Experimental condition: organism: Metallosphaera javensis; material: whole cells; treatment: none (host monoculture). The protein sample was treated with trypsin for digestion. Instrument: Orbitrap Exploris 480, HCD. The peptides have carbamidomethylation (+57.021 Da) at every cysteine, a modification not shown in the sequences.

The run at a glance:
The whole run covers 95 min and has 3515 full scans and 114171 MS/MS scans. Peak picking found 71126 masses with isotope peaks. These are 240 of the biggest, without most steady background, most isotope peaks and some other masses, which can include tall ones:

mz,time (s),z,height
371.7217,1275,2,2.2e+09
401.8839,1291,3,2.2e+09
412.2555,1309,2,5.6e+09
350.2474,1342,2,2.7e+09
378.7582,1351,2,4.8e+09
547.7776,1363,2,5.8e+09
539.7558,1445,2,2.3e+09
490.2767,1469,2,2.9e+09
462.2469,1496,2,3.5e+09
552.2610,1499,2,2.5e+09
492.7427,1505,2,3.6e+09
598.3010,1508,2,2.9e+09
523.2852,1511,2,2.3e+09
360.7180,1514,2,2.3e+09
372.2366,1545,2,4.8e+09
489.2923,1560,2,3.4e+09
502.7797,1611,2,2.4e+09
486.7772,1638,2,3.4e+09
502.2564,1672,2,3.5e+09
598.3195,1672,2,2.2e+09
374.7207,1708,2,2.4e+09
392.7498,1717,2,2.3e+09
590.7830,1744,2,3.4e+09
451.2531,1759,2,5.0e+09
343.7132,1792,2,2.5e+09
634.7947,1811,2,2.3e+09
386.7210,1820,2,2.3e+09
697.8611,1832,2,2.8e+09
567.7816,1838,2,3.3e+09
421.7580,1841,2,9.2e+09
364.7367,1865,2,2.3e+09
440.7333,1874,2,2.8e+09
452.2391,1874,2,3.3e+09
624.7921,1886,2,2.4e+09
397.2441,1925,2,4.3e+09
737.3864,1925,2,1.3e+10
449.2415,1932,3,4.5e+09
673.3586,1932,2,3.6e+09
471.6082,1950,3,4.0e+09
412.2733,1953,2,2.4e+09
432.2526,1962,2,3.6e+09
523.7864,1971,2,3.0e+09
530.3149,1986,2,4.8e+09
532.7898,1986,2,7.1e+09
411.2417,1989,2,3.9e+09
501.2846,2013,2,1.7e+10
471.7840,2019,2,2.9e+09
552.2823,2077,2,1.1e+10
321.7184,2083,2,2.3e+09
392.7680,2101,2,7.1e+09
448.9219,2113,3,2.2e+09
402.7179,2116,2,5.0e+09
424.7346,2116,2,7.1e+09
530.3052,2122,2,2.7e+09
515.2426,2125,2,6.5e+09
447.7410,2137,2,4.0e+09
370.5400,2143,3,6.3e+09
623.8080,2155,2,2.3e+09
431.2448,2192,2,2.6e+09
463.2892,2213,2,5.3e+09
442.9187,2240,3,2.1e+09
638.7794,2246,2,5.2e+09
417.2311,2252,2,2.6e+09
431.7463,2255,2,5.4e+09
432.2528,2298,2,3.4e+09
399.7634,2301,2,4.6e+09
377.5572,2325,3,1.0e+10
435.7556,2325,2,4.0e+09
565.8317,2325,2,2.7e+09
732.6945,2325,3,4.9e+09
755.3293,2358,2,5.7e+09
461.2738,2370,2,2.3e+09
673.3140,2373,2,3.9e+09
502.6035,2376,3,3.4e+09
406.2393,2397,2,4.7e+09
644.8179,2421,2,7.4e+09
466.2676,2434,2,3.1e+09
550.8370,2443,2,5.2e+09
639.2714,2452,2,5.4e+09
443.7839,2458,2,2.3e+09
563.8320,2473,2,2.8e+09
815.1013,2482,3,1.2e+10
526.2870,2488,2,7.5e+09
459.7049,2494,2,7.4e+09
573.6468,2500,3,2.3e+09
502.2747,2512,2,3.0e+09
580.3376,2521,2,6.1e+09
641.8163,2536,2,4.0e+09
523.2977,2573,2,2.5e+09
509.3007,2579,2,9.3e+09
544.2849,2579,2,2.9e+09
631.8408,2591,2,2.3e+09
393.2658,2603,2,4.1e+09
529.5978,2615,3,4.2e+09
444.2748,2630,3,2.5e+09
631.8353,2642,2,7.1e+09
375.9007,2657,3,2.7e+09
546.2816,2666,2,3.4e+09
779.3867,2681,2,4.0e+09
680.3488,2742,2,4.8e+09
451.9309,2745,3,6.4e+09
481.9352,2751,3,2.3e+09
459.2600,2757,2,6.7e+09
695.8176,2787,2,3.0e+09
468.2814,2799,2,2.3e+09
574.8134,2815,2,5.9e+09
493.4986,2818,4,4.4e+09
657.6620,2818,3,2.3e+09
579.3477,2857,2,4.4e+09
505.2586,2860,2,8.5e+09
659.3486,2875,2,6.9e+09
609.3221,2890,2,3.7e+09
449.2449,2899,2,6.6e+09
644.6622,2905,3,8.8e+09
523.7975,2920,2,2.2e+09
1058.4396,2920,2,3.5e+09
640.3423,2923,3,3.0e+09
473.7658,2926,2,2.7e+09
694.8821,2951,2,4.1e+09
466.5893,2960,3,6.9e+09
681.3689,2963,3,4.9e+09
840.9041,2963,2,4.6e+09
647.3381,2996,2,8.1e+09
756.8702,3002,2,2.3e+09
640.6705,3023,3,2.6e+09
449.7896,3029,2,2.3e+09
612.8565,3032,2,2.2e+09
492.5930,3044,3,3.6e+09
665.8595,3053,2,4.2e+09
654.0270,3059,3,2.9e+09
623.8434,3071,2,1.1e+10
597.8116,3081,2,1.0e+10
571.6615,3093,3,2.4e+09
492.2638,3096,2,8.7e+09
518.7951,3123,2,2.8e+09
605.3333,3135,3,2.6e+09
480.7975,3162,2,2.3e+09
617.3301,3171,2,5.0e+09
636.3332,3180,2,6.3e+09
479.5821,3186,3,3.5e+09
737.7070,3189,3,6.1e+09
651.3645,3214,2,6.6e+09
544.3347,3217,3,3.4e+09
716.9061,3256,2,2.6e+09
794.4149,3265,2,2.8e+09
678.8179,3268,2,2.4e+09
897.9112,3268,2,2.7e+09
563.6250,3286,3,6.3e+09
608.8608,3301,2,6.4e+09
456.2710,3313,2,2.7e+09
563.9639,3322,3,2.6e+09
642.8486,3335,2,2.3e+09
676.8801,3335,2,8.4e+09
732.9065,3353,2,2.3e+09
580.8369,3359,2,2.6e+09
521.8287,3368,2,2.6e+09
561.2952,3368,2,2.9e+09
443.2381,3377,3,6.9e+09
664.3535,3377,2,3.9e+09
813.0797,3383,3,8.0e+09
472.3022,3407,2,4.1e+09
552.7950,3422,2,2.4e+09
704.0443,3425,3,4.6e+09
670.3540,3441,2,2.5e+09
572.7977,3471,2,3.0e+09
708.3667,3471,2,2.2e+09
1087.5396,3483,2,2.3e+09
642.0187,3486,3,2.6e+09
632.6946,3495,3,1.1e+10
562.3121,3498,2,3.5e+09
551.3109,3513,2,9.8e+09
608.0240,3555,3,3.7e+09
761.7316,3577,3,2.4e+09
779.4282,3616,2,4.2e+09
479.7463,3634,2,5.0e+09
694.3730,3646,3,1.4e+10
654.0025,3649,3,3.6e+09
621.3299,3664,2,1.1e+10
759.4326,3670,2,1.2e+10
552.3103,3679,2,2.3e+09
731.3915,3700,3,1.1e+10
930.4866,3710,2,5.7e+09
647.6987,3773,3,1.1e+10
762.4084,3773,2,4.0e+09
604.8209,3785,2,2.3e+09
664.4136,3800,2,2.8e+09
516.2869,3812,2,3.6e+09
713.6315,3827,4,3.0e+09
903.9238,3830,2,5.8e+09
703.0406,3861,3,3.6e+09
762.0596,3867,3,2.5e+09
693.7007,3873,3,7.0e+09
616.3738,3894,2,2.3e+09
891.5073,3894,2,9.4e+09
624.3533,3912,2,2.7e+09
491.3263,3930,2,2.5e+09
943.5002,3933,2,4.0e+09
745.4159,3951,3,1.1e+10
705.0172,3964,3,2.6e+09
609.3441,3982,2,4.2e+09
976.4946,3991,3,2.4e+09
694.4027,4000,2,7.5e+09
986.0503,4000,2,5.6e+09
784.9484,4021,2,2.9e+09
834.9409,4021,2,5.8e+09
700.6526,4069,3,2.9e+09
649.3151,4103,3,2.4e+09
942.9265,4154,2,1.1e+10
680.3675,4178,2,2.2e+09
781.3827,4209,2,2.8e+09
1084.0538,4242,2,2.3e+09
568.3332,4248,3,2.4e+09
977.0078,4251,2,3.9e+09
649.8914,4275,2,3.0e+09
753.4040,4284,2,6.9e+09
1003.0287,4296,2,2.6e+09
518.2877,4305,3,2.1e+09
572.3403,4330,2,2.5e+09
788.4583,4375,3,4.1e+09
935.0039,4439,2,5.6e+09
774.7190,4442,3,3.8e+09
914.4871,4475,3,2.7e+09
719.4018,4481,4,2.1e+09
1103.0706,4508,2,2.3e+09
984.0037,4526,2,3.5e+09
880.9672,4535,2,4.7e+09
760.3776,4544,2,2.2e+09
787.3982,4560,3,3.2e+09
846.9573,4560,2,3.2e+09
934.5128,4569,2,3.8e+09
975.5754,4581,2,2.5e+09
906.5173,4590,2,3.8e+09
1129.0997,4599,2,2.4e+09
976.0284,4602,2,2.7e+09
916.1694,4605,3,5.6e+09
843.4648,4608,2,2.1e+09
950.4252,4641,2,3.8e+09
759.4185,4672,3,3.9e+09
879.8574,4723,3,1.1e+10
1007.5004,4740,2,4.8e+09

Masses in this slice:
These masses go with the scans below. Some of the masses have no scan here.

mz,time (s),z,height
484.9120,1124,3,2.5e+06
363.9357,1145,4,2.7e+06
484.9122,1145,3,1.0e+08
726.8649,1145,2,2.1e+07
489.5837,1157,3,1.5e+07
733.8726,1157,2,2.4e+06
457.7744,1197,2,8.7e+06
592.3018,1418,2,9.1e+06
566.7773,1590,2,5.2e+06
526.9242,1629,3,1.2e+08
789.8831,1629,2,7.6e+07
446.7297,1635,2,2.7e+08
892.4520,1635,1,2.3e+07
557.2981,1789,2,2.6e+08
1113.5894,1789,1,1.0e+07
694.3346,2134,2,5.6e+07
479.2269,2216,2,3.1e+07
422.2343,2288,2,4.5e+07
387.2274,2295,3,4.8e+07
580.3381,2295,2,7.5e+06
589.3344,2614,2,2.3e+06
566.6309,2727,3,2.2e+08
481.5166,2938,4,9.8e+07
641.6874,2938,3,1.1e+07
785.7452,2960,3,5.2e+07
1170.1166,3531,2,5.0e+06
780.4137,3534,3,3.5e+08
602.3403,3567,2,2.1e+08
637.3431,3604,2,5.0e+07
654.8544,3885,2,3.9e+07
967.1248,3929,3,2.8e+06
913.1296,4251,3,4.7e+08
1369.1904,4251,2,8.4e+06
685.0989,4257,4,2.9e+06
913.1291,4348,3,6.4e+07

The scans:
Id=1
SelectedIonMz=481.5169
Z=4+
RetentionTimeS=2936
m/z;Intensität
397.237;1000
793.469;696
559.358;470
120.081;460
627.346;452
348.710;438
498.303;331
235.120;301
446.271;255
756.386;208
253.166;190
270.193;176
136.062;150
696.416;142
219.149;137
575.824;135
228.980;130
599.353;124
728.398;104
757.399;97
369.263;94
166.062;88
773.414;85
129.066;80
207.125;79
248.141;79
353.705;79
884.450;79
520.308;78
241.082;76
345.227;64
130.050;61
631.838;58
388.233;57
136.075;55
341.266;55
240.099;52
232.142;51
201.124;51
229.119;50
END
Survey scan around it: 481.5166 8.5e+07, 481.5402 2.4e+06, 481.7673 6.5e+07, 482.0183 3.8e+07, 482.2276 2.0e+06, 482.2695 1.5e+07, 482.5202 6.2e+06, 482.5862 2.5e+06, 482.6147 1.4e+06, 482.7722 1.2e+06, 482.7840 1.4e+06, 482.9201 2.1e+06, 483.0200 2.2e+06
Proposed peptides:
1. VR[+14.0157]VEEEQFVPHLTLGR (85%)
Assignments: 120.081: immonium F, 201.124: int VE-CO, 207.125: int PH-CO, 229.119: int VE, 232.142: y2, 235.120: int PH, 253.166: b2-NH3, 270.193: b2, 341.266: a3, 345.227: y3, 348.710: y6++, 369.263: b3, 388.233: y7-H2O++, 397.237: y7++, 446.271: y4, 498.303: b4, 520.308: y9++, 559.358: y5, 575.824: y10-NH3++, 599.353: a5, 627.346: b5, 696.416: y6, 728.398: a6, 756.386: b6, 793.469: y7, 884.450: b7

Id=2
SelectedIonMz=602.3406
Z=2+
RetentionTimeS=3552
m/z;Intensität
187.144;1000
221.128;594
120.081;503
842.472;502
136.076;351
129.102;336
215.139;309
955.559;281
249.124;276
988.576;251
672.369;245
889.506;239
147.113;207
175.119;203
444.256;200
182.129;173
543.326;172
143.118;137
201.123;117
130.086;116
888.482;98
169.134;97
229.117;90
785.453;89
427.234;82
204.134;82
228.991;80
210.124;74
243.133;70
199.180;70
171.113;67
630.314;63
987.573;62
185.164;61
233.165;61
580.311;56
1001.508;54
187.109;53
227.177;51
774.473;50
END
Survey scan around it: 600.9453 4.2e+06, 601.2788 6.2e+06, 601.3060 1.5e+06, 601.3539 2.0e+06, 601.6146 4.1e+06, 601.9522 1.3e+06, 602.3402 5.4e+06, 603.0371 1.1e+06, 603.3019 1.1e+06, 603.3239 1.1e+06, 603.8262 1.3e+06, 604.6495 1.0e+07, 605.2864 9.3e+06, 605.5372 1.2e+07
Proposed peptides:
1. FTLLIGPNGSGK (60%)
Assignments: 120.081: immonium F, 129.102: y1-H2O, 130.086: y1-NH3, 147.113: y1, 187.109: y2-NH3, 204.134: y2, 221.128: a2, 249.124: b2, 842.472: y9, 955.559: y10

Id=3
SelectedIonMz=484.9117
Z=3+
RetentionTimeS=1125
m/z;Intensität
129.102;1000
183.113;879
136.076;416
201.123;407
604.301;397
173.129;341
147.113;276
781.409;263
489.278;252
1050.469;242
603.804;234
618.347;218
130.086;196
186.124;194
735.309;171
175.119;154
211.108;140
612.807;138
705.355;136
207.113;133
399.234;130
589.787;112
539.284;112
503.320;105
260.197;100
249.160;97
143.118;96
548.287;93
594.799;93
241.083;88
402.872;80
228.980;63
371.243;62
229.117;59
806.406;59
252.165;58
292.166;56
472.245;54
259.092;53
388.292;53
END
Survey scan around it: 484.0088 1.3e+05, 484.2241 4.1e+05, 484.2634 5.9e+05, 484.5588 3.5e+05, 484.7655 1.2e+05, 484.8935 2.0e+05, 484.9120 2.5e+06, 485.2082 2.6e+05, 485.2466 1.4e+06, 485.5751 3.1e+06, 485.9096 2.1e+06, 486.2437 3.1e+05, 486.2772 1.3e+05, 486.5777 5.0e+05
Proposed peptides:
1. EVEEGKYDDKIK (99%)
Assignments: 129.102: y1-H2O, 130.086: y1-NH3, 136.076: immonium Y, 147.113: y1, 186.124: int GK, 201.123: a2, 211.108: b2-H2O, 229.117: b2, 241.083: int EE-H2O, 252.165: y4++, 259.092: int EE, 260.197: y2, 292.166: int KY, 388.292: y3, 503.320: y4, 539.284: y9-H2O++, 548.287: y9++, 603.804: y10-H2O++, 604.301: y10-NH3++, 612.807: y10++, 618.347: y5, 781.409: y6

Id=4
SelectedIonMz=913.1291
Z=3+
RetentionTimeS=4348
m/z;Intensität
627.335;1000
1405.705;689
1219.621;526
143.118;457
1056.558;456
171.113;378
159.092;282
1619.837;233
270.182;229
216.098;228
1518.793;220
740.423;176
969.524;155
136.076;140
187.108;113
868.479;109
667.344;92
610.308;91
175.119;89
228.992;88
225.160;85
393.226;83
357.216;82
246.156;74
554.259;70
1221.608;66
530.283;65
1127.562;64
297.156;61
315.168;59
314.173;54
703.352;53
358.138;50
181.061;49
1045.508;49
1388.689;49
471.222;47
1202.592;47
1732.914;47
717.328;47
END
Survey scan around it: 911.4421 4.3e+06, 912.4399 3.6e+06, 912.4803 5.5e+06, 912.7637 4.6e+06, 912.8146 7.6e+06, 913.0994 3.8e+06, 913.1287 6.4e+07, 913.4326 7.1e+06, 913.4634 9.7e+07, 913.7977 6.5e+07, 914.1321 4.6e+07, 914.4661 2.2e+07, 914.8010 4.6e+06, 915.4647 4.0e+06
Proposed peptides:
1. GIVSQYDGANLTIWYSTQIPHFAR (99%)
Assignments: 136.076: immonium Y, 143.118: a2, 159.092: immonium W, 171.113: b2, 175.119: y1, 187.108: int VS, 216.098: int SQ, 246.156: y2, 270.182: b3, 297.156: int VSQ-H2O, 314.173: y5++, 315.168: int VSQ, 357.216: b4, 358.138: int DGAN, 393.226: y3, 530.283: y4, 610.308: y10++, 627.335: y5, 703.352: y11++, 740.423: y6, 868.479: y7, 969.524: y8, 1056.558: y9, 1219.621: y10, 1388.689: y11-NH3, 1405.705: y11, 1518.793: y12, 1619.837: y13, 1732.914: y14

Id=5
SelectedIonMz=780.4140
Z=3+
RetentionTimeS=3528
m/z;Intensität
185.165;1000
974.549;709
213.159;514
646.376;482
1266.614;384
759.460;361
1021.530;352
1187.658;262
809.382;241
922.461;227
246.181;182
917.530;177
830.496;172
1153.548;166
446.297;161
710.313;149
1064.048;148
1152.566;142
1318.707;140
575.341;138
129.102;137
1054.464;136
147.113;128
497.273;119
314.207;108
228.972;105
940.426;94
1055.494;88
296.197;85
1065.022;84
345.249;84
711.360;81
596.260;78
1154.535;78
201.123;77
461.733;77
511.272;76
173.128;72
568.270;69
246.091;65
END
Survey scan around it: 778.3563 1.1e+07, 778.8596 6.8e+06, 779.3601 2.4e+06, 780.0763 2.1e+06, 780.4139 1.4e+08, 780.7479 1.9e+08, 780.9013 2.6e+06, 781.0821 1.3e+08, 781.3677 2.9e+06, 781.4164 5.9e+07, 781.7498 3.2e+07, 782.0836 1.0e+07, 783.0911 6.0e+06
Proposed peptides:
1. IVTVEEHNVMGGVGSAIAETVVK (99%)
Assignments: 129.102: y1-H2O, 147.113: y1, 173.128: y3++, 185.165: a2, 201.123: int VT, 213.159: b2, 246.091: int MGG, 246.181: y2, 296.197: b3-H2O, 314.207: b3, 345.249: y3, 446.297: y4, 461.733: b8++, 511.272: b9++, 568.270: b10-NH3++, 575.341: y5, 646.376: y6, 759.460: y7, 830.496: y8, 917.530: y9, 922.461: b8, 974.549: y10, 1021.530: b9, 1064.048: y21++, 1152.566: b10, 1187.658: y13, 1266.614: b12, 1318.707: y14

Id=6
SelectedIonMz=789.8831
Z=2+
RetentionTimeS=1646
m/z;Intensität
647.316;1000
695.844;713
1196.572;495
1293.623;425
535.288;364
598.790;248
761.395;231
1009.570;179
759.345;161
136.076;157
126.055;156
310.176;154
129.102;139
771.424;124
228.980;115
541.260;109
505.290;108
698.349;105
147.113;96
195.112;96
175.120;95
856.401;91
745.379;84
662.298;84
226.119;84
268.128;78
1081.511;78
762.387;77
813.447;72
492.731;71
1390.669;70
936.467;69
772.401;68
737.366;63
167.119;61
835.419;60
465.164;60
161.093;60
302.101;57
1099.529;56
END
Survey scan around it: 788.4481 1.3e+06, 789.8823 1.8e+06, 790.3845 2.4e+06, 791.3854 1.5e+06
Proposed peptides:
1. TSPPPYTHYPQYK (99%)
Assignments: 129.102: y1-H2O, 136.076: immonium Y, 147.113: y1, 161.093: a2, 167.119: int PP-CO, 195.112: int PP, 226.119: int PQ, 268.128: b3-H2O, 310.176: y2, 535.288: y4, 541.260: y8-H2O++, 598.790: y9++, 647.316: y10++, 662.298: int PYTHY, 695.844: y11++, 698.349: y5, 759.345: int PPYTHY, 835.419: y6, 936.467: y7, 1081.511: y8-H2O, 1099.529: y8, 1196.572: y9, 1293.623: y10, 1390.669: y11

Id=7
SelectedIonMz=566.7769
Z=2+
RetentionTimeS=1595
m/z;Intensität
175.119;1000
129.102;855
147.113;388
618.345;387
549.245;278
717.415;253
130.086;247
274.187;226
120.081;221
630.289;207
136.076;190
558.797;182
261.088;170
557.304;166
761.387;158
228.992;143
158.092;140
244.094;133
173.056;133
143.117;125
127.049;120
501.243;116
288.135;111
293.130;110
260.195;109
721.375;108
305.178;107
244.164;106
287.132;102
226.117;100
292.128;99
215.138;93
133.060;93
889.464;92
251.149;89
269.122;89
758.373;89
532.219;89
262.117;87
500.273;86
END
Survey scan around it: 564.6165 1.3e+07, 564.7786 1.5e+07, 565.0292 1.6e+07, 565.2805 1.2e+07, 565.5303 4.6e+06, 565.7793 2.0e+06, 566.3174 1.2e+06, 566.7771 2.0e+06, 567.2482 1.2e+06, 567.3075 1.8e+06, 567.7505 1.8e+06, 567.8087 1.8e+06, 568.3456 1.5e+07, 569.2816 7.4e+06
Proposed peptides:
1. GDDQVTQELK (99%)
Assignments: 129.102: y1-H2O, 130.086: y1-NH3, 147.113: y1, 173.056: b2, 260.195: y2, 500.273: y4-NH3, 618.345: y5, 717.415: y6

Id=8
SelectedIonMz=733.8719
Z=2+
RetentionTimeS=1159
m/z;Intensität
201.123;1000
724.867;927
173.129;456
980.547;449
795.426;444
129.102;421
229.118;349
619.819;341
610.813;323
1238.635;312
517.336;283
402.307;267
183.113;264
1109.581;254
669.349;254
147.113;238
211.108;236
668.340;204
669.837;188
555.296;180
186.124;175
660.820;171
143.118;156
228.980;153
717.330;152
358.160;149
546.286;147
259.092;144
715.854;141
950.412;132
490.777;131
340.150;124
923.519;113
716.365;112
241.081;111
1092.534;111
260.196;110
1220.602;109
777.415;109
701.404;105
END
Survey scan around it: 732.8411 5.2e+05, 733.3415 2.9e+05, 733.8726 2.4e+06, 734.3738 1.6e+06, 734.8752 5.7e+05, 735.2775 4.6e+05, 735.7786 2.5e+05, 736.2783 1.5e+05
Relative to scan 3, this peptide measures about 14.02 Da heavier. The peaks in common include that scan's b2, y1 and y2. Moved by the same mass, divided by the ion's charge: that scan's y3 to 402.307, y4 to 517.336, y6 to 795.426, y9++ to 555.296, y10++ to 619.819.
Proposed peptides:
1. EVEEGKYDDK[+14.0157]IK (90%)
Assignments: 129.102: y1-H2O, 147.113: y1, 186.124: int GK, 201.123: a2, 211.108: b2-H2O, 229.118: b2, 241.081: int EE-H2O, 259.092: int EE, 260.196: y2, 340.150: b3-H2O, 358.160: b3, 402.307: y3, 490.777: y8++, 517.336: y4, 546.286: y9-H2O++, 555.296: y9++, 610.813: y10-H2O++, 619.819: y10++, 660.820: b11++, 669.349: y11++, 724.867: p-H2O++, 777.415: y6-H2O, 795.426: y6, 923.519: y7, 950.412: b8, 980.547: y8, 1109.581: y9, 1220.602: y10-H2O, 1238.635: y10

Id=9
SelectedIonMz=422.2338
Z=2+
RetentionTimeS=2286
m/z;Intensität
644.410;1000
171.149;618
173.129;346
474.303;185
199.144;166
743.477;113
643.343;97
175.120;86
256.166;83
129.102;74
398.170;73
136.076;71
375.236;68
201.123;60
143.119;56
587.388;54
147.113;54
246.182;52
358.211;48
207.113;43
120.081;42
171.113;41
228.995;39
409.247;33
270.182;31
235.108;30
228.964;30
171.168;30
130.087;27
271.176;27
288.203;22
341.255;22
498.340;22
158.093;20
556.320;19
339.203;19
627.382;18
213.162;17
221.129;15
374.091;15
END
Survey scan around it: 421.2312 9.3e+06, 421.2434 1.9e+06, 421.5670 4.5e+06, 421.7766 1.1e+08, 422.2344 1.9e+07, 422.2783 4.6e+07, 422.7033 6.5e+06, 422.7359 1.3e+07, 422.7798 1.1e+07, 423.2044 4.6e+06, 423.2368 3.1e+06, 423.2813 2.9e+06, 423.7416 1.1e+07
Proposed peptides:
1. SLSFYVK (98%)
Assignments: 120.081: immonium F, 129.102: y1-H2O, 130.087: y1-NH3, 136.076: immonium Y, 147.113: y1, 173.129: a2, 201.123: b2, 246.182: y2, 398.170: int SFY, 409.247: y3, 556.320: y4, 643.343: y5

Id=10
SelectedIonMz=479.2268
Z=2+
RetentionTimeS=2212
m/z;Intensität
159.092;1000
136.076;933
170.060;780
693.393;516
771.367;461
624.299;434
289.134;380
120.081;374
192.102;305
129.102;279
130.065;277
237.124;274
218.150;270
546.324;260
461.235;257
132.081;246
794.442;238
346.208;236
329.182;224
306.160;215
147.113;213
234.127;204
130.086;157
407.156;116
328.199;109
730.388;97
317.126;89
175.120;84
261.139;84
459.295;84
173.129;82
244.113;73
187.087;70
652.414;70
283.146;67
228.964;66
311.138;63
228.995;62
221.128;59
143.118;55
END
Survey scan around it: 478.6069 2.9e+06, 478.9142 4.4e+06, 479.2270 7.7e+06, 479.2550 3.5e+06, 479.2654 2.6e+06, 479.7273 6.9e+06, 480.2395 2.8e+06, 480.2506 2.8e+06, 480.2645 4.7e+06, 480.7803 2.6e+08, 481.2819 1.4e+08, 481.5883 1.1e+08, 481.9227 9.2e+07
Proposed peptides:
1. WFYDQAK (99%)
Assignments: 120.081: immonium F, 129.102: y1-H2O, 130.086: y1-NH3, 136.076: immonium Y, 147.113: y1, 159.092: immonium W, 218.150: y2, 283.146: int FY-CO, 306.160: a2, 311.138: int FY, 328.199: y3-H2O, 329.182: y3-NH3, 346.208: y3, 407.156: int YDQ, 461.235: y4, 624.299: y5, 771.367: y6

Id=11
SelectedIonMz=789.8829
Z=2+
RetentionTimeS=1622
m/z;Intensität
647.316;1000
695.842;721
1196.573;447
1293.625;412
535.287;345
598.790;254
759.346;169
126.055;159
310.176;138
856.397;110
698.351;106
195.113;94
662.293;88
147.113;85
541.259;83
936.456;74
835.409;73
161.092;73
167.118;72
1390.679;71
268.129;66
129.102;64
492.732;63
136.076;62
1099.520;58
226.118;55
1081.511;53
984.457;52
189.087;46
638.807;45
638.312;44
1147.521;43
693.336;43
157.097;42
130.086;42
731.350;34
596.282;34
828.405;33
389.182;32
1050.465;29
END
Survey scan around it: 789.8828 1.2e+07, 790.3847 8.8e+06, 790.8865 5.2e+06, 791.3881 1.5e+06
Same precursor as scan 6 and at about the same time. The peaks in common include scan 6's y7, y8, y9, y9++, y10, y10++, y11 and y11++.
Proposed peptides:
1. TSPPPYTHYPQYK (99%)
Assignments: 129.102: y1-H2O, 130.086: y1-NH3, 136.076: immonium Y, 147.113: y1, 161.092: a2, 167.118: int PP-CO, 189.087: b2, 195.113: int PP, 226.118: int PQ, 268.129: b3-H2O, 310.176: y2, 389.182: int YPQ, 535.287: y4, 541.259: y8-H2O++, 596.282: int PPYTH, 598.790: y9++, 638.312: y10-H2O++, 638.807: y10-NH3++, 647.316: y10++, 662.293: int PYTHY, 693.336: int PPPYTH, 695.842: y11++, 698.351: y5, 759.346: int PPYTHY, 835.409: y6, 936.456: y7, 1081.511: y8-H2O, 1099.520: y8, 1196.573: y9, 1293.625: y10, 1390.679: y11

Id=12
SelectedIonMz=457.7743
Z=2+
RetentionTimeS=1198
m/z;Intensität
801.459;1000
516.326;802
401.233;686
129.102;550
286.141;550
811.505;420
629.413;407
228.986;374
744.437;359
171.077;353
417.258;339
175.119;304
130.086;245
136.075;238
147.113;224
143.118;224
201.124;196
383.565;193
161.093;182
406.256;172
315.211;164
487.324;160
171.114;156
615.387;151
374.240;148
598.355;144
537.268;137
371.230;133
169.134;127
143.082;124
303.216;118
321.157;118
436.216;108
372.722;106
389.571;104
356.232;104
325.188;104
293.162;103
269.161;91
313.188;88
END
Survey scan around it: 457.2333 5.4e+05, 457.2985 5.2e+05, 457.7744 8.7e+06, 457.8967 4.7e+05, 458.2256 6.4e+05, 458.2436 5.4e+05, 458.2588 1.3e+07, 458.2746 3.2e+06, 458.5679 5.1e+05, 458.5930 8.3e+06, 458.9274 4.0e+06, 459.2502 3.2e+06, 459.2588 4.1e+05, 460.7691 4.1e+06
Proposed peptides:
1. GIDVIRNK (45%)
Assignments: 129.102: y1-H2O, 130.086: y1-NH3, 143.118: a2, 147.113: y1, 171.114: b2, 286.141: b3, 315.211: y5++, 372.722: y6++, 417.258: y3, 629.413: y5, 744.437: y6

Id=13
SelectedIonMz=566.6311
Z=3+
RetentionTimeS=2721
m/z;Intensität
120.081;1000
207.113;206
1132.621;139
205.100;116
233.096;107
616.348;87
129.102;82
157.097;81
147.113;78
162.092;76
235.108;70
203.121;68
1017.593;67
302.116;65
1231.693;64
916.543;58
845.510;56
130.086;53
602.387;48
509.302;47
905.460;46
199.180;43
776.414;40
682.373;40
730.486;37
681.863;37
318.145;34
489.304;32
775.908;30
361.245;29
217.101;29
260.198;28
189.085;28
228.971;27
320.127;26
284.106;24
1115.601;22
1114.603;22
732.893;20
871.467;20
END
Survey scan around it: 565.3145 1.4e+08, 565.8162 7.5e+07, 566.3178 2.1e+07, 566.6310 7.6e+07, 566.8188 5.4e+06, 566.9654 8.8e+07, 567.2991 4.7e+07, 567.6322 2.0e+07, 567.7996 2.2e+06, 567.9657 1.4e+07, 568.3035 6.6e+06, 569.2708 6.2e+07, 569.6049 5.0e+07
Proposed peptides: no peptide assigned

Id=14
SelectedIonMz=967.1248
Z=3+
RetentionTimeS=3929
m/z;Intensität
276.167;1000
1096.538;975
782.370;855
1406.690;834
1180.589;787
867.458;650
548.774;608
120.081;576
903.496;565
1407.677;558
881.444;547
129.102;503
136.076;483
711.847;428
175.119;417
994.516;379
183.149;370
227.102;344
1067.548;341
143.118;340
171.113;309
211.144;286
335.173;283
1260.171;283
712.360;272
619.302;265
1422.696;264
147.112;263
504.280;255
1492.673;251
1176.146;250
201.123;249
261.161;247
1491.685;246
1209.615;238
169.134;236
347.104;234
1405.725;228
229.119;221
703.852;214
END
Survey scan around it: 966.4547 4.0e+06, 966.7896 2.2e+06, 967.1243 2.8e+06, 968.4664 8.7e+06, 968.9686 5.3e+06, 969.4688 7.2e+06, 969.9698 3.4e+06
Proposed peptides: none found

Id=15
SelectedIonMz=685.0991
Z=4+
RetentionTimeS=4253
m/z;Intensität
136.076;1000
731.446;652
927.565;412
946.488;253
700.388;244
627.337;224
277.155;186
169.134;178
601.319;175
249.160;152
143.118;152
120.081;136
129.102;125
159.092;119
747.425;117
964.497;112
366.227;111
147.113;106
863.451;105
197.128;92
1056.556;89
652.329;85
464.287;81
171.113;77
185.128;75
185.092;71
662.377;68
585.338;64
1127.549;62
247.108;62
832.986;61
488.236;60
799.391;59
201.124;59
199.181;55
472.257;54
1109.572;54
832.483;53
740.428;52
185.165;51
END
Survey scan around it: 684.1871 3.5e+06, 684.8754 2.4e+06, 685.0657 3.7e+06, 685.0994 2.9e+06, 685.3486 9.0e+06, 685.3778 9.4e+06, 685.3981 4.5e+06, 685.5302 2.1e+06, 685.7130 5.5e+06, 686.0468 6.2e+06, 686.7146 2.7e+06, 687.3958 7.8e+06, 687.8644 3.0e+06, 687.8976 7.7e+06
Same neutral mass as scan 4, in a different charge state, but 2 min earlier. Shared peaks include scan 4's b2, y5, y6 and y9.
Proposed peptides:
1. GIVSQYDGANLTIWYSTQIPHFAR (60%)
Assignments: 120.081: immonium F, 136.076: immonium Y, 143.118: a2, 159.092: immonium W, 171.113: b2, 601.319: y10-H2O++, 627.337: y5, 740.428: y6, 1056.556: y9
Apparently also in the isolation window: DKTEIIYTYPVPGIFGIK, charge 3, m/z 685.38; its peaks: 147.113: y1, 464.287: y4, 700.388: b6, 731.446: y7, 863.451: b7, 927.565: y9, 964.497: b8

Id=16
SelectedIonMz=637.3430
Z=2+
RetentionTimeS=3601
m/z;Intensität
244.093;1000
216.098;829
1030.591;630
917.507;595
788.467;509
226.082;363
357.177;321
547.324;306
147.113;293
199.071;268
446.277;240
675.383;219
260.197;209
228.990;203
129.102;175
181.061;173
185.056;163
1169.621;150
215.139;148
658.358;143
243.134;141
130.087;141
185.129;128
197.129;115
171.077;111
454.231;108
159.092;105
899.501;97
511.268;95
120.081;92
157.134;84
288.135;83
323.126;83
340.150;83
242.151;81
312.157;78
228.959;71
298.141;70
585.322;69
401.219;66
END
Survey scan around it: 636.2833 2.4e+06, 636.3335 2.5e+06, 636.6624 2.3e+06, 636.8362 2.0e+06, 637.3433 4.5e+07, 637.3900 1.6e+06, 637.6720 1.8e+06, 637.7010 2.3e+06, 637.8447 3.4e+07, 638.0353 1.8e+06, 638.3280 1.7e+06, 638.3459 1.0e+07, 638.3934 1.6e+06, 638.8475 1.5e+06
Proposed peptides:
1. NELELQTWLK (99%)
Assignments: 129.102: y1-H2O, 130.087: y1-NH3, 147.113: y1, 159.092: immonium W, 215.139: int EL-CO, 216.098: a2, 226.082: b2-H2O, 242.151: int LQ, 243.134: int EL, 244.093: b2, 260.197: y2, 288.135: int TW, 340.150: b3-NH3, 357.177: b3, 401.219: int TWL, 446.277: y3, 547.324: y4, 658.358: y5-NH3, 675.383: y5, 788.467: y6, 899.501: y7-H2O, 917.507: y7, 1030.591: y8

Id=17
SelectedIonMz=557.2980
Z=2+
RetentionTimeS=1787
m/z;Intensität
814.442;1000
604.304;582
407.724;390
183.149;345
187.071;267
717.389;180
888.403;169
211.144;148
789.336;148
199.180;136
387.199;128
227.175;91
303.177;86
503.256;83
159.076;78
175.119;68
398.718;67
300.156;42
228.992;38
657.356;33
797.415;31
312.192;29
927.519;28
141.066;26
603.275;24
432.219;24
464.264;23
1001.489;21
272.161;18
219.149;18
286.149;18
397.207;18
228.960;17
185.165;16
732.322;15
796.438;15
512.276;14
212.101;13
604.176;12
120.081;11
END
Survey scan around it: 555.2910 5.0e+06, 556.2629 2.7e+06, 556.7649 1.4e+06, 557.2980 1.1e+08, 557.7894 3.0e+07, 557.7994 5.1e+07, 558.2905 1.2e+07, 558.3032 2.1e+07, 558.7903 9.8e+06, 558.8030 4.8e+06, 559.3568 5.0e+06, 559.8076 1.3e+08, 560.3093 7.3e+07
Proposed peptides:
1. GEIPITAEQR (99%)
Assignments: 159.076: a2, 175.119: y1, 183.149: int IP-CO, 187.071: b2, 211.144: int IP, 272.161: a3, 286.149: y2-NH3, 300.156: b3, 303.177: y2, 312.192: int PIT, 397.207: b4, 398.718: y7-H2O++, 407.724: y7++, 432.219: y3, 464.264: y8++, 503.256: y4, 604.304: y5, 717.389: y6, 797.415: y7-NH3, 814.442: y7, 927.519: y8

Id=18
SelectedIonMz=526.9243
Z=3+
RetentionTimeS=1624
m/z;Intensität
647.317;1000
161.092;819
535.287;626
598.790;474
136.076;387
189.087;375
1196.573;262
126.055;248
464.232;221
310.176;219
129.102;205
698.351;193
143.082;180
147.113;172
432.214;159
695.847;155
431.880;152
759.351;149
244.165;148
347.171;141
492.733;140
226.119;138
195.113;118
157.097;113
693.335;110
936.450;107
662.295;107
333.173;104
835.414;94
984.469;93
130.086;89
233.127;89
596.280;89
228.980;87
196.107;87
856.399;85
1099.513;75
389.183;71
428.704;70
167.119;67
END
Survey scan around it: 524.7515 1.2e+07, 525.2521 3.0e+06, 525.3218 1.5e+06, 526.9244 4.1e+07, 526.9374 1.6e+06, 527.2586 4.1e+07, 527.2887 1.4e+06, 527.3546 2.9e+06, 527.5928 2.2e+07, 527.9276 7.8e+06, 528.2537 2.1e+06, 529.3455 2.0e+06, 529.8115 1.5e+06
Same neutral mass as scan 11, at another charge and at about the same time. Recurring here: scan 11's y5, y6, y7, y8, y9, y9++, y10++ and y11++.
Proposed peptides:
1. TSPPPYTHYPQYK (99%)
Assignments: 129.102: y1-H2O, 130.086: y1-NH3, 136.076: immonium Y, 147.113: y1, 161.092: a2, 167.119: int PP-CO, 189.087: b2, 195.113: int PP, 226.119: int PQ, 310.176: y2, 389.183: int YPQ, 431.880: y10+++, 432.214: y10+++ M+1, 464.232: y11+++, 535.287: y4, 596.280: int PPYTH, 598.790: y9++, 647.317: y10++, 662.295: int PYTHY, 693.335: int PPPYTH, 695.847: y11++, 698.351: y5, 759.351: int PPYTHY, 835.414: y6, 936.450: y7, 1099.513: y8, 1196.573: y9

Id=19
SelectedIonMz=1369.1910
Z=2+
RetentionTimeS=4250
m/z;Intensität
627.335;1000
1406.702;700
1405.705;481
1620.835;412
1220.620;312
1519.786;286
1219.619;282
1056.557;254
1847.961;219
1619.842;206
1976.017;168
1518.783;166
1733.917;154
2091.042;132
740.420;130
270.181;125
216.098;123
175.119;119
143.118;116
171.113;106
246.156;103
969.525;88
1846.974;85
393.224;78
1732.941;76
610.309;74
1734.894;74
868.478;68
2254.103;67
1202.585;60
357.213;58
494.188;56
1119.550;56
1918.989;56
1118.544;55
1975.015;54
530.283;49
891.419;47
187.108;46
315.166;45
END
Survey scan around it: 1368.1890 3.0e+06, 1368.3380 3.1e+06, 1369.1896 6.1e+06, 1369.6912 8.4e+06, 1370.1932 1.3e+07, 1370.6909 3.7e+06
Same neutral mass as scan 4, in a different charge state, but 2 min earlier. The peaks in common include that scan's y4, y5, y6, y7, y8, y9, y11 and y13.
Proposed peptides:
1. GIVSQYDGANLTIWYSTQIPHFAR (99%)
Assignments: 143.118: a2, 171.113: b2, 175.119: y1, 187.108: int VS, 216.098: int SQ, 246.156: y2, 270.181: b3, 315.166: int VSQ, 357.213: b4, 393.224: y3, 494.188: int SQYD, 530.283: y4, 610.309: y5-NH3, 627.335: y5, 740.420: y6, 868.478: y7, 891.419: b9, 969.525: y8, 1056.557: y9, 1118.544: b11, 1119.550: b11 M+1, 1405.705: y11, 1406.702: y11 M+1, 1619.842: y13, 1846.974: y15, 1975.015: y17

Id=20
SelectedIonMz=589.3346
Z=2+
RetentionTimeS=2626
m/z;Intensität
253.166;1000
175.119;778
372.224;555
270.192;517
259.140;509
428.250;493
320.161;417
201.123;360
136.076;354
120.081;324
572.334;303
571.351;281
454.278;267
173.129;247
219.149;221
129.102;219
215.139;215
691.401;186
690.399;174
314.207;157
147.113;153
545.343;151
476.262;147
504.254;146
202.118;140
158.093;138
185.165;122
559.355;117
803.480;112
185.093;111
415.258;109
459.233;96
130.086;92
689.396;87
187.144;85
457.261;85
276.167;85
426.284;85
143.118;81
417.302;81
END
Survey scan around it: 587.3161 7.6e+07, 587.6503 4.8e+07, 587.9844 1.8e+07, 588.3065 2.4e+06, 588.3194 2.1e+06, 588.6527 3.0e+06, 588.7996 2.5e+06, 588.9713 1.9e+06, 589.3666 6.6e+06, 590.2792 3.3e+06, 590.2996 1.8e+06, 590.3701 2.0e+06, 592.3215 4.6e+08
Proposed peptides:
1. FVQIYVPPSK (55%)
Assignments: 120.081: immonium F, 129.102: y1-H2O, 130.086: y1-NH3, 136.076: immonium Y, 147.113: y1, 219.149: a2, 428.250: y4, 457.261: y8-H2O++, 803.480: y7

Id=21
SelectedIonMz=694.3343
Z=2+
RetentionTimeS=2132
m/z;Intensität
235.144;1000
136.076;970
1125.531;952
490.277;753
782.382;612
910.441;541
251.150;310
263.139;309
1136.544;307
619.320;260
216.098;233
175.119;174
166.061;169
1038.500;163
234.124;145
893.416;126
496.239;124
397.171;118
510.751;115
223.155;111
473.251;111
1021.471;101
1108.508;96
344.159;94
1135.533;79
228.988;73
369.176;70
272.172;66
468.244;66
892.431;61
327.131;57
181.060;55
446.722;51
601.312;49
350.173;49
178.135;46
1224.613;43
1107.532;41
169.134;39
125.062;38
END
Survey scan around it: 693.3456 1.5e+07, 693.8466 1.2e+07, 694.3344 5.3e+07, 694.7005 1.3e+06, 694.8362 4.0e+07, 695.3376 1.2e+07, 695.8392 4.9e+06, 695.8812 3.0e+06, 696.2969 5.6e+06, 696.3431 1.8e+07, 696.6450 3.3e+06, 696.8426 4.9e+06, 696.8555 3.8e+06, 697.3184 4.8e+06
Proposed peptides:
1. YVSQQYEPAFR (99%)
Assignments: 136.076: immonium Y, 175.119: y1, 216.098: int SQ, 235.144: a2, 263.139: b2, 344.159: int SQQ, 350.173: b3, 446.722: y7-H2O++, 473.251: y4-NH3, 490.277: y4, 510.751: y8-H2O++, 601.312: y5-H2O, 619.320: y5, 782.382: y6, 892.431: y7-H2O, 893.416: y7-NH3, 910.441: y7, 1021.471: y8-NH3, 1038.500: y8, 1107.532: y9-H2O, 1108.508: y9-NH3, 1125.531: y9

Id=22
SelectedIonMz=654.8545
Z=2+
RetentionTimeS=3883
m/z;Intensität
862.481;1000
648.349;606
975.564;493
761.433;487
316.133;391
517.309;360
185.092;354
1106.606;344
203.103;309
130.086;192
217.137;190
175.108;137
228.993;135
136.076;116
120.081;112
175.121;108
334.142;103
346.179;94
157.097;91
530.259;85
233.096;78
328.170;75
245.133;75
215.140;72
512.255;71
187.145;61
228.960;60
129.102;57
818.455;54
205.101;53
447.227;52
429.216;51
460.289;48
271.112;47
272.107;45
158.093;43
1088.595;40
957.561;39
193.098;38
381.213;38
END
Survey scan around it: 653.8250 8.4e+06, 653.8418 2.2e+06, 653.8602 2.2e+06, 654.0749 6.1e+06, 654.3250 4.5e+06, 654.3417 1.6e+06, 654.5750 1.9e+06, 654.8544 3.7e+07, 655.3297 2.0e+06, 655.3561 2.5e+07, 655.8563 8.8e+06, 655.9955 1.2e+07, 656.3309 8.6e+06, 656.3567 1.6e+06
Proposed peptides:
1. TTMLTIMGTLAR (99%)
Assignments: 158.093: y1-NH3, 175.108: a2, 175.121: y1, 185.092: b2-H2O, 187.145: int LT-CO, 203.103: b2, 205.101: int TM-CO, 215.140: int LT, 217.137: int ML-CO, 233.096: int TM, 245.133: int ML, 316.133: b3-H2O, 328.170: int TML-H2O, 334.142: b3, 346.179: int TML, 429.216: b4-H2O, 447.227: b4, 460.289: y4, 517.309: y5, 530.259: b5-H2O, 648.349: y6, 761.433: y7, 862.481: y8, 957.561: y9-H2O, 975.564: y9, 1088.595: y10-H2O, 1106.606: y10

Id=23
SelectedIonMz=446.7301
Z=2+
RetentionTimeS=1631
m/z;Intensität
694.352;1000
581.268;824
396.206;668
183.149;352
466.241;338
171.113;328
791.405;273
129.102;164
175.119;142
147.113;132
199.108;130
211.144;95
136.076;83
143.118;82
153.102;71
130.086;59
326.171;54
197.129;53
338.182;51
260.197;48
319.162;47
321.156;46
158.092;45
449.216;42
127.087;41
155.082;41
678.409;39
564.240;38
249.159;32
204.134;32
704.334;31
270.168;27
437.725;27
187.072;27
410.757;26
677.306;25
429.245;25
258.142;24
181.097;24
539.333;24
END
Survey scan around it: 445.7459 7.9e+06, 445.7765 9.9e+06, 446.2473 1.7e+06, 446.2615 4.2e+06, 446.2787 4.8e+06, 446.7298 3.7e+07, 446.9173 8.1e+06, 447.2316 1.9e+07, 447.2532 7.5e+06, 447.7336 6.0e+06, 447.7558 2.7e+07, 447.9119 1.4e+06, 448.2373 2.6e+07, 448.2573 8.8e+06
Proposed peptides:
1. TPLDQYR (99%)
Assignments: 136.076: immonium Y, 158.092: y1-NH3, 171.113: a2, 175.119: y1, 181.097: b2-H2O, 183.149: int PL-CO, 199.108: b2, 211.144: int PL, 321.156: y2-NH3, 326.171: int PLD, 338.182: y2, 396.206: y6++, 437.725: p-H2O++, 449.216: y3-NH3, 466.241: y3, 564.240: y4-NH3, 581.268: y4, 694.352: y5, 791.405: y6

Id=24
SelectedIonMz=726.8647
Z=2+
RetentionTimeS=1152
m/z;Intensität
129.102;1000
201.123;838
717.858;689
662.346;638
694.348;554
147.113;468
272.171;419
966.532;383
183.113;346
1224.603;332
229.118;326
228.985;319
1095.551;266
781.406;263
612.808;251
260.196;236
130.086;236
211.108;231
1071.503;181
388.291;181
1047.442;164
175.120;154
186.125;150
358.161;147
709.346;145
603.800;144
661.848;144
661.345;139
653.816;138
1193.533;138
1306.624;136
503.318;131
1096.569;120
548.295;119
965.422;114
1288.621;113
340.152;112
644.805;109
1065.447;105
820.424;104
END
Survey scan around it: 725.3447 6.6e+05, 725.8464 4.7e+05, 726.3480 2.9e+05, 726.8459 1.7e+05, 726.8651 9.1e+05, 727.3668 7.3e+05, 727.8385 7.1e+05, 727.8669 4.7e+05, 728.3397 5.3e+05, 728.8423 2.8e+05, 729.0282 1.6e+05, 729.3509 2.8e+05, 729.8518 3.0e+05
The same neutral mass as scan 3, at another charge and at about the same time. Shared peaks include that scan's b2, y1, y2, y3, y4, y6, y9++ and y10++.
Proposed peptides:
1. EVEEGKYDDKIK (99%)
Assignments: 129.102: y1-H2O, 130.086: y1-NH3, 147.113: y1, 186.125: int GK, 201.123: a2, 211.108: b2-H2O, 229.118: b2, 260.196: y2, 340.152: b3-H2O, 358.161: b3, 388.291: y3, 503.318: y4, 548.295: y9++, 603.800: y10-H2O++, 612.808: y10++, 644.805: b11-H2O++, 653.816: b11++, 662.346: y11++, 717.858: p-H2O++, 781.406: y6, 966.532: y8, 1047.442: b9-H2O, 1065.447: b9, 1095.551: y9, 1193.533: b10, 1224.603: y10, 1288.621: b11-H2O, 1306.624: b11

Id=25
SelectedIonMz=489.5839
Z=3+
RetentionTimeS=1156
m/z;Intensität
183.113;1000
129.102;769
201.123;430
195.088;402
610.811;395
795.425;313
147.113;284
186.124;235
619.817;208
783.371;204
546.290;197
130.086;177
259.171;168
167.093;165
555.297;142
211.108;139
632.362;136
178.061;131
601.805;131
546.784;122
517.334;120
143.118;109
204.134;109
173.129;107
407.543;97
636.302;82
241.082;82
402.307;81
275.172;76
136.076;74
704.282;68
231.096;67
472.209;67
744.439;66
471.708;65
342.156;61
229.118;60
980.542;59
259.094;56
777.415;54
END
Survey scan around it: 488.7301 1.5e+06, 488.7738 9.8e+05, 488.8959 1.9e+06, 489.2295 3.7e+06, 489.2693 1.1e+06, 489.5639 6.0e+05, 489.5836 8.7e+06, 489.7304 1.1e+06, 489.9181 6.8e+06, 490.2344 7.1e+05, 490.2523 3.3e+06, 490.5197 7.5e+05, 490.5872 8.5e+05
The same neutral mass as scan 8, at another charge and at about the same time. The peaks in common include that scan's b2, y1, y3, y4, y6, y8, y9++ and y10++.
Proposed peptides:
1. EVEEGKYDDK[+14.0157]IK (85%)
Assignments: 129.102: y1-H2O, 130.086: y1-NH3, 136.076: immonium Y, 147.113: y1, 186.124: int GK, 201.123: a2, 211.108: b2-H2O, 229.118: b2, 231.096: int EE-CO, 241.082: int EE-H2O, 259.094: int EE, 259.171: y4++, 402.307: y3, 517.334: y4, 546.290: y9-H2O++, 546.784: y9-NH3++, 555.297: y9++, 610.811: y10-H2O++, 619.817: y10++, 632.362: y5, 777.415: y6-H2O, 795.425: y6, 980.542: y8

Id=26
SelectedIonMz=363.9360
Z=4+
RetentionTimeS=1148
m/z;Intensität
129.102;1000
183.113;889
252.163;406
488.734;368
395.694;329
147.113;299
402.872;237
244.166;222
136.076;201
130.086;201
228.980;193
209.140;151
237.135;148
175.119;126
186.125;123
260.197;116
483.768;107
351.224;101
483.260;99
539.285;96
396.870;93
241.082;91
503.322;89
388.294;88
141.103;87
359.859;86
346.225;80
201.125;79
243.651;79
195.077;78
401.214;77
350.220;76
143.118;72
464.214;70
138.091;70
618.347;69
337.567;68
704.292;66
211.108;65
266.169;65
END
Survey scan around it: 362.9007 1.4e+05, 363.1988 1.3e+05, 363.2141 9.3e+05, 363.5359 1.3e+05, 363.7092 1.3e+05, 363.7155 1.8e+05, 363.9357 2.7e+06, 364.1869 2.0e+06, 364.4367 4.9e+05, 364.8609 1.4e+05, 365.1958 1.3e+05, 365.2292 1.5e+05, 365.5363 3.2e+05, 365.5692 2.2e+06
The same neutral mass as scan 24, in a different charge state and at about the same time. Shared peaks include that scan's y1, y2, y3 and y4.
Proposed peptides:
1. EVEEGKYDDKIK (99%)
Assignments: 129.102: y1-H2O, 130.086: y1-NH3, 136.076: immonium Y, 147.113: y1, 201.125: a2, 211.108: b2-H2O, 243.651: y4-NH3++, 252.163: y4++, 260.197: y2, 388.294: y3, 464.214: int GKYD, 483.768: y8++, 503.322: y4, 539.285: y9-H2O++, 618.347: y5

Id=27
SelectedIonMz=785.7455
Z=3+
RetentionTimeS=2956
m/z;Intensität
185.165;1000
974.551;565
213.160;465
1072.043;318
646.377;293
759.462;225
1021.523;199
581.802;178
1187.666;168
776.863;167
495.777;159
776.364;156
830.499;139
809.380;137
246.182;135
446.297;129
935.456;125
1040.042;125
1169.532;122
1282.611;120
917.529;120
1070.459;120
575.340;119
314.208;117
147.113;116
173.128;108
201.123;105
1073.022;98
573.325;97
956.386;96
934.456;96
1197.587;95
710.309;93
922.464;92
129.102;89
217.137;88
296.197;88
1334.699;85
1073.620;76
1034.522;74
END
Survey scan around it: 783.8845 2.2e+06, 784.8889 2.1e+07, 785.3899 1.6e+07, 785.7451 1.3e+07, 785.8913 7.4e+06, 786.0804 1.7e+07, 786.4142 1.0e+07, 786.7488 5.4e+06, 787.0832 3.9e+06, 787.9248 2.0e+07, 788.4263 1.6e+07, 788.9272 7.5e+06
Against scan 5, the neutral mass is about 15.99 Da heavier. Shared peaks include scan 5's y4, y5, y6, y7, y8, y9, y10 and y13. Shifted by that mass, divided by the ion's charge: scan 5's b12 to 1282.611, y14 to 1334.699, y21++ to 1072.043.
Proposed peptides:
1. IVTVEEHNVM[+15.9949]GGVGSAIAETVVK (99%)
Assignments: 129.102: y1-H2O, 147.113: y1, 173.128: y3++, 185.165: a2, 201.123: int VT, 213.160: b2, 246.182: y2, 296.197: b3-H2O, 314.208: b3, 446.297: y4, 575.340: y5, 646.377: y6, 759.462: y7, 830.499: y8, 917.529: y9, 922.464: b8, 974.551: y10, 1021.523: b9, 1040.042: y21-CH4SO++, 1072.043: y21++, 1073.620: y11, 1187.666: y13, 1282.611: b12, 1334.699: y14

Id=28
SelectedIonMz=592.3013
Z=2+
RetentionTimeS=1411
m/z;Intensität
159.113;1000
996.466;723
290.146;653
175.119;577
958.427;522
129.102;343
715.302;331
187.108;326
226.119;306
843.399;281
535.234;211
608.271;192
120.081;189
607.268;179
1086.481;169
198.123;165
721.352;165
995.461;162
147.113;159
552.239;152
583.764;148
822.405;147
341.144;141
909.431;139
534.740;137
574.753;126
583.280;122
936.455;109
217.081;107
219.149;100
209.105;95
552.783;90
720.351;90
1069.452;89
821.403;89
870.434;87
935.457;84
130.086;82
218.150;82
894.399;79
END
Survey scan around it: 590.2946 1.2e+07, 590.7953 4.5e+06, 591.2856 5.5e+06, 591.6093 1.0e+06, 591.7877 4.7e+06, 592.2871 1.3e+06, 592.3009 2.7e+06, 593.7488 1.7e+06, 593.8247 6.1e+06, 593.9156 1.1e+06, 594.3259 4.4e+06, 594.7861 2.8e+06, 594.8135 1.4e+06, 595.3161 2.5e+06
Proposed peptides:
1. HAALSEEIDAK (90%)
Assignments: 129.102: y1-H2O, 130.086: y1-NH3, 147.113: y1, 209.105: b2, 218.150: y2

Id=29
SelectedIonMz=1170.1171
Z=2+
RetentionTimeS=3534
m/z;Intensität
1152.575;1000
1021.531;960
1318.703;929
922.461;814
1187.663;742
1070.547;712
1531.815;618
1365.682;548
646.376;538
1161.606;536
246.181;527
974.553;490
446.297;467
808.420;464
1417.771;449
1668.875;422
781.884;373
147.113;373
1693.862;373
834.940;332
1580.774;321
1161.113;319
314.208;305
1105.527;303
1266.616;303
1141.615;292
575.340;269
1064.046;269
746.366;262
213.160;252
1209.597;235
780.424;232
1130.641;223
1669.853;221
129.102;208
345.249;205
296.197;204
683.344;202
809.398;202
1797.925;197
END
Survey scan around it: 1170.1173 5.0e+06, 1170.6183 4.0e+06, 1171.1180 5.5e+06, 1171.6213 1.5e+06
The same neutral mass as scan 5, in a different charge state and at about the same time. Recurring here: scan 5's y3, y4, y5, y6, y10, y13, y14 and y21++.
Proposed peptides:
1. IVTVEEHNVMGGVGSAIAETVVK (99%)
Assignments: 129.102: y1-H2O, 147.113: y1, 213.160: b2, 246.181: y2, 296.197: b3-H2O, 314.208: b3, 345.249: y3, 446.297: y4, 575.340: y5, 646.376: y6, 683.344: b13++, 746.366: b15-H2O++, 780.424: a7, 781.884: b16-H2O++, 808.420: b7, 834.940: y17++, 922.461: b8, 974.553: y10, 1021.531: b9, 1064.046: y21++, 1130.641: y12, 1152.575: b10, 1161.113: p-H2O++, 1161.606: p-NH3++, 1187.663: y13, 1209.597: b11, 1266.616: b12, 1318.703: y14, 1365.682: b13, 1417.771: y15, 1531.815: y16, 1580.774: b16, 1668.875: y17, 1693.862: b17, 1797.925: y18

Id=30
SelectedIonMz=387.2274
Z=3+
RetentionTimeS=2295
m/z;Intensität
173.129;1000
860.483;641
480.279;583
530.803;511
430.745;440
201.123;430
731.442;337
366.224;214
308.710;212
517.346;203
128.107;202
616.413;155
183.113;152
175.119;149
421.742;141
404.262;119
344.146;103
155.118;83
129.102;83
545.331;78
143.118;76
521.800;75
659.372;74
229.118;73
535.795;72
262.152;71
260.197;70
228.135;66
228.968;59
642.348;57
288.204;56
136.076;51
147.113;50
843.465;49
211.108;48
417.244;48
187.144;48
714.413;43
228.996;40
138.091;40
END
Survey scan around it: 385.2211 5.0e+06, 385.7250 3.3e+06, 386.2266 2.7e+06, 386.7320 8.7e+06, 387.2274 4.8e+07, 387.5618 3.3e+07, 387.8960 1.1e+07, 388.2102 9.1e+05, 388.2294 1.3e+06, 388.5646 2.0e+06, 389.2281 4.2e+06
Proposed peptides:
1. VTVEDVLK[+14.0157]SR (90%)
Assignments: 173.129: a2, 175.119: y1, 183.113: b2-H2O, 201.123: b2, 211.108: int VE-H2O, 229.118: int VE, 262.152: y2, 308.710: y5++, 344.146: int VED, 366.224: y6++, 404.262: y3, 421.742: y7-H2O++, 430.745: y7++, 480.279: y8++, 517.346: y4, 521.800: y9-H2O++, 530.803: y9++, 616.413: y5, 714.413: y6-NH3, 731.442: y6, 843.465: y7-NH3, 860.483: y7

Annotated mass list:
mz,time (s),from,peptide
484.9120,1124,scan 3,EVEEGKYDDKIK
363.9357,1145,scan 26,EVEEGKYDDKIK
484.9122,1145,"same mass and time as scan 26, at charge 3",EVEEGKYDDKIK
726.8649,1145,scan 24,EVEEGKYDDKIK
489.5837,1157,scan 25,EVEEGKYDDK[+14.0157]IK
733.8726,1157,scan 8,EVEEGKYDDK[+14.0157]IK
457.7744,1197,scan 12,GIDVIRNK (only a guess)
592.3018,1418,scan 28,HAALSEEIDAK
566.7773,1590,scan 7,GDDQVTQELK
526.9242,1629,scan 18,TSPPPYTHYPQYK
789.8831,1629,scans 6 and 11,TSPPPYTHYPQYK
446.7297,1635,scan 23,TPLDQYR
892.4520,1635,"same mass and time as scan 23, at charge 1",TPLDQYR
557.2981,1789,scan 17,GEIPITAEQR
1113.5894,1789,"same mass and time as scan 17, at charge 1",GEIPITAEQR
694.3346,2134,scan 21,YVSQQYEPAFR
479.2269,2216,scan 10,WFYDQAK
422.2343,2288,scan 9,SLSFYVK
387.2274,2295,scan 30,VTVEDVLK[+14.0157]SR
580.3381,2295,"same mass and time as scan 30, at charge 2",VTVEDVLK[+14.0157]SR
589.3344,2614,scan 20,FVQIYVPPSK (uncertain)
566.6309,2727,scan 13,unassigned
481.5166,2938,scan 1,VR[+14.0157]VEEEQFVPHLTLGR
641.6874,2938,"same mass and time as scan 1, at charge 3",VR[+14.0157]VEEEQFVPHLTLGR
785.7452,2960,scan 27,IVTVEEHNVM[+15.9949]GGVGSAIAETVVK
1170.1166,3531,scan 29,IVTVEEHNVMGGVGSAIAETVVK
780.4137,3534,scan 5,IVTVEEHNVMGGVGSAIAETVVK
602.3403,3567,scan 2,FTLLIGPNGSGK (uncertain)
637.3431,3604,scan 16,NELELQTWLK
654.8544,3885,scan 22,TTMLTIMGTLAR
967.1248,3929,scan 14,unassigned
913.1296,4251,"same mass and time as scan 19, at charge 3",GIVSQYDGANLTIWYSTQIPHFAR
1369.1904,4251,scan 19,GIVSQYDGANLTIWYSTQIPHFAR
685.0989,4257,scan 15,GIVSQYDGANLTIWYSTQIPHFAR (uncertain)
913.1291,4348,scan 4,GIVSQYDGANLTIWYSTQIPHFAR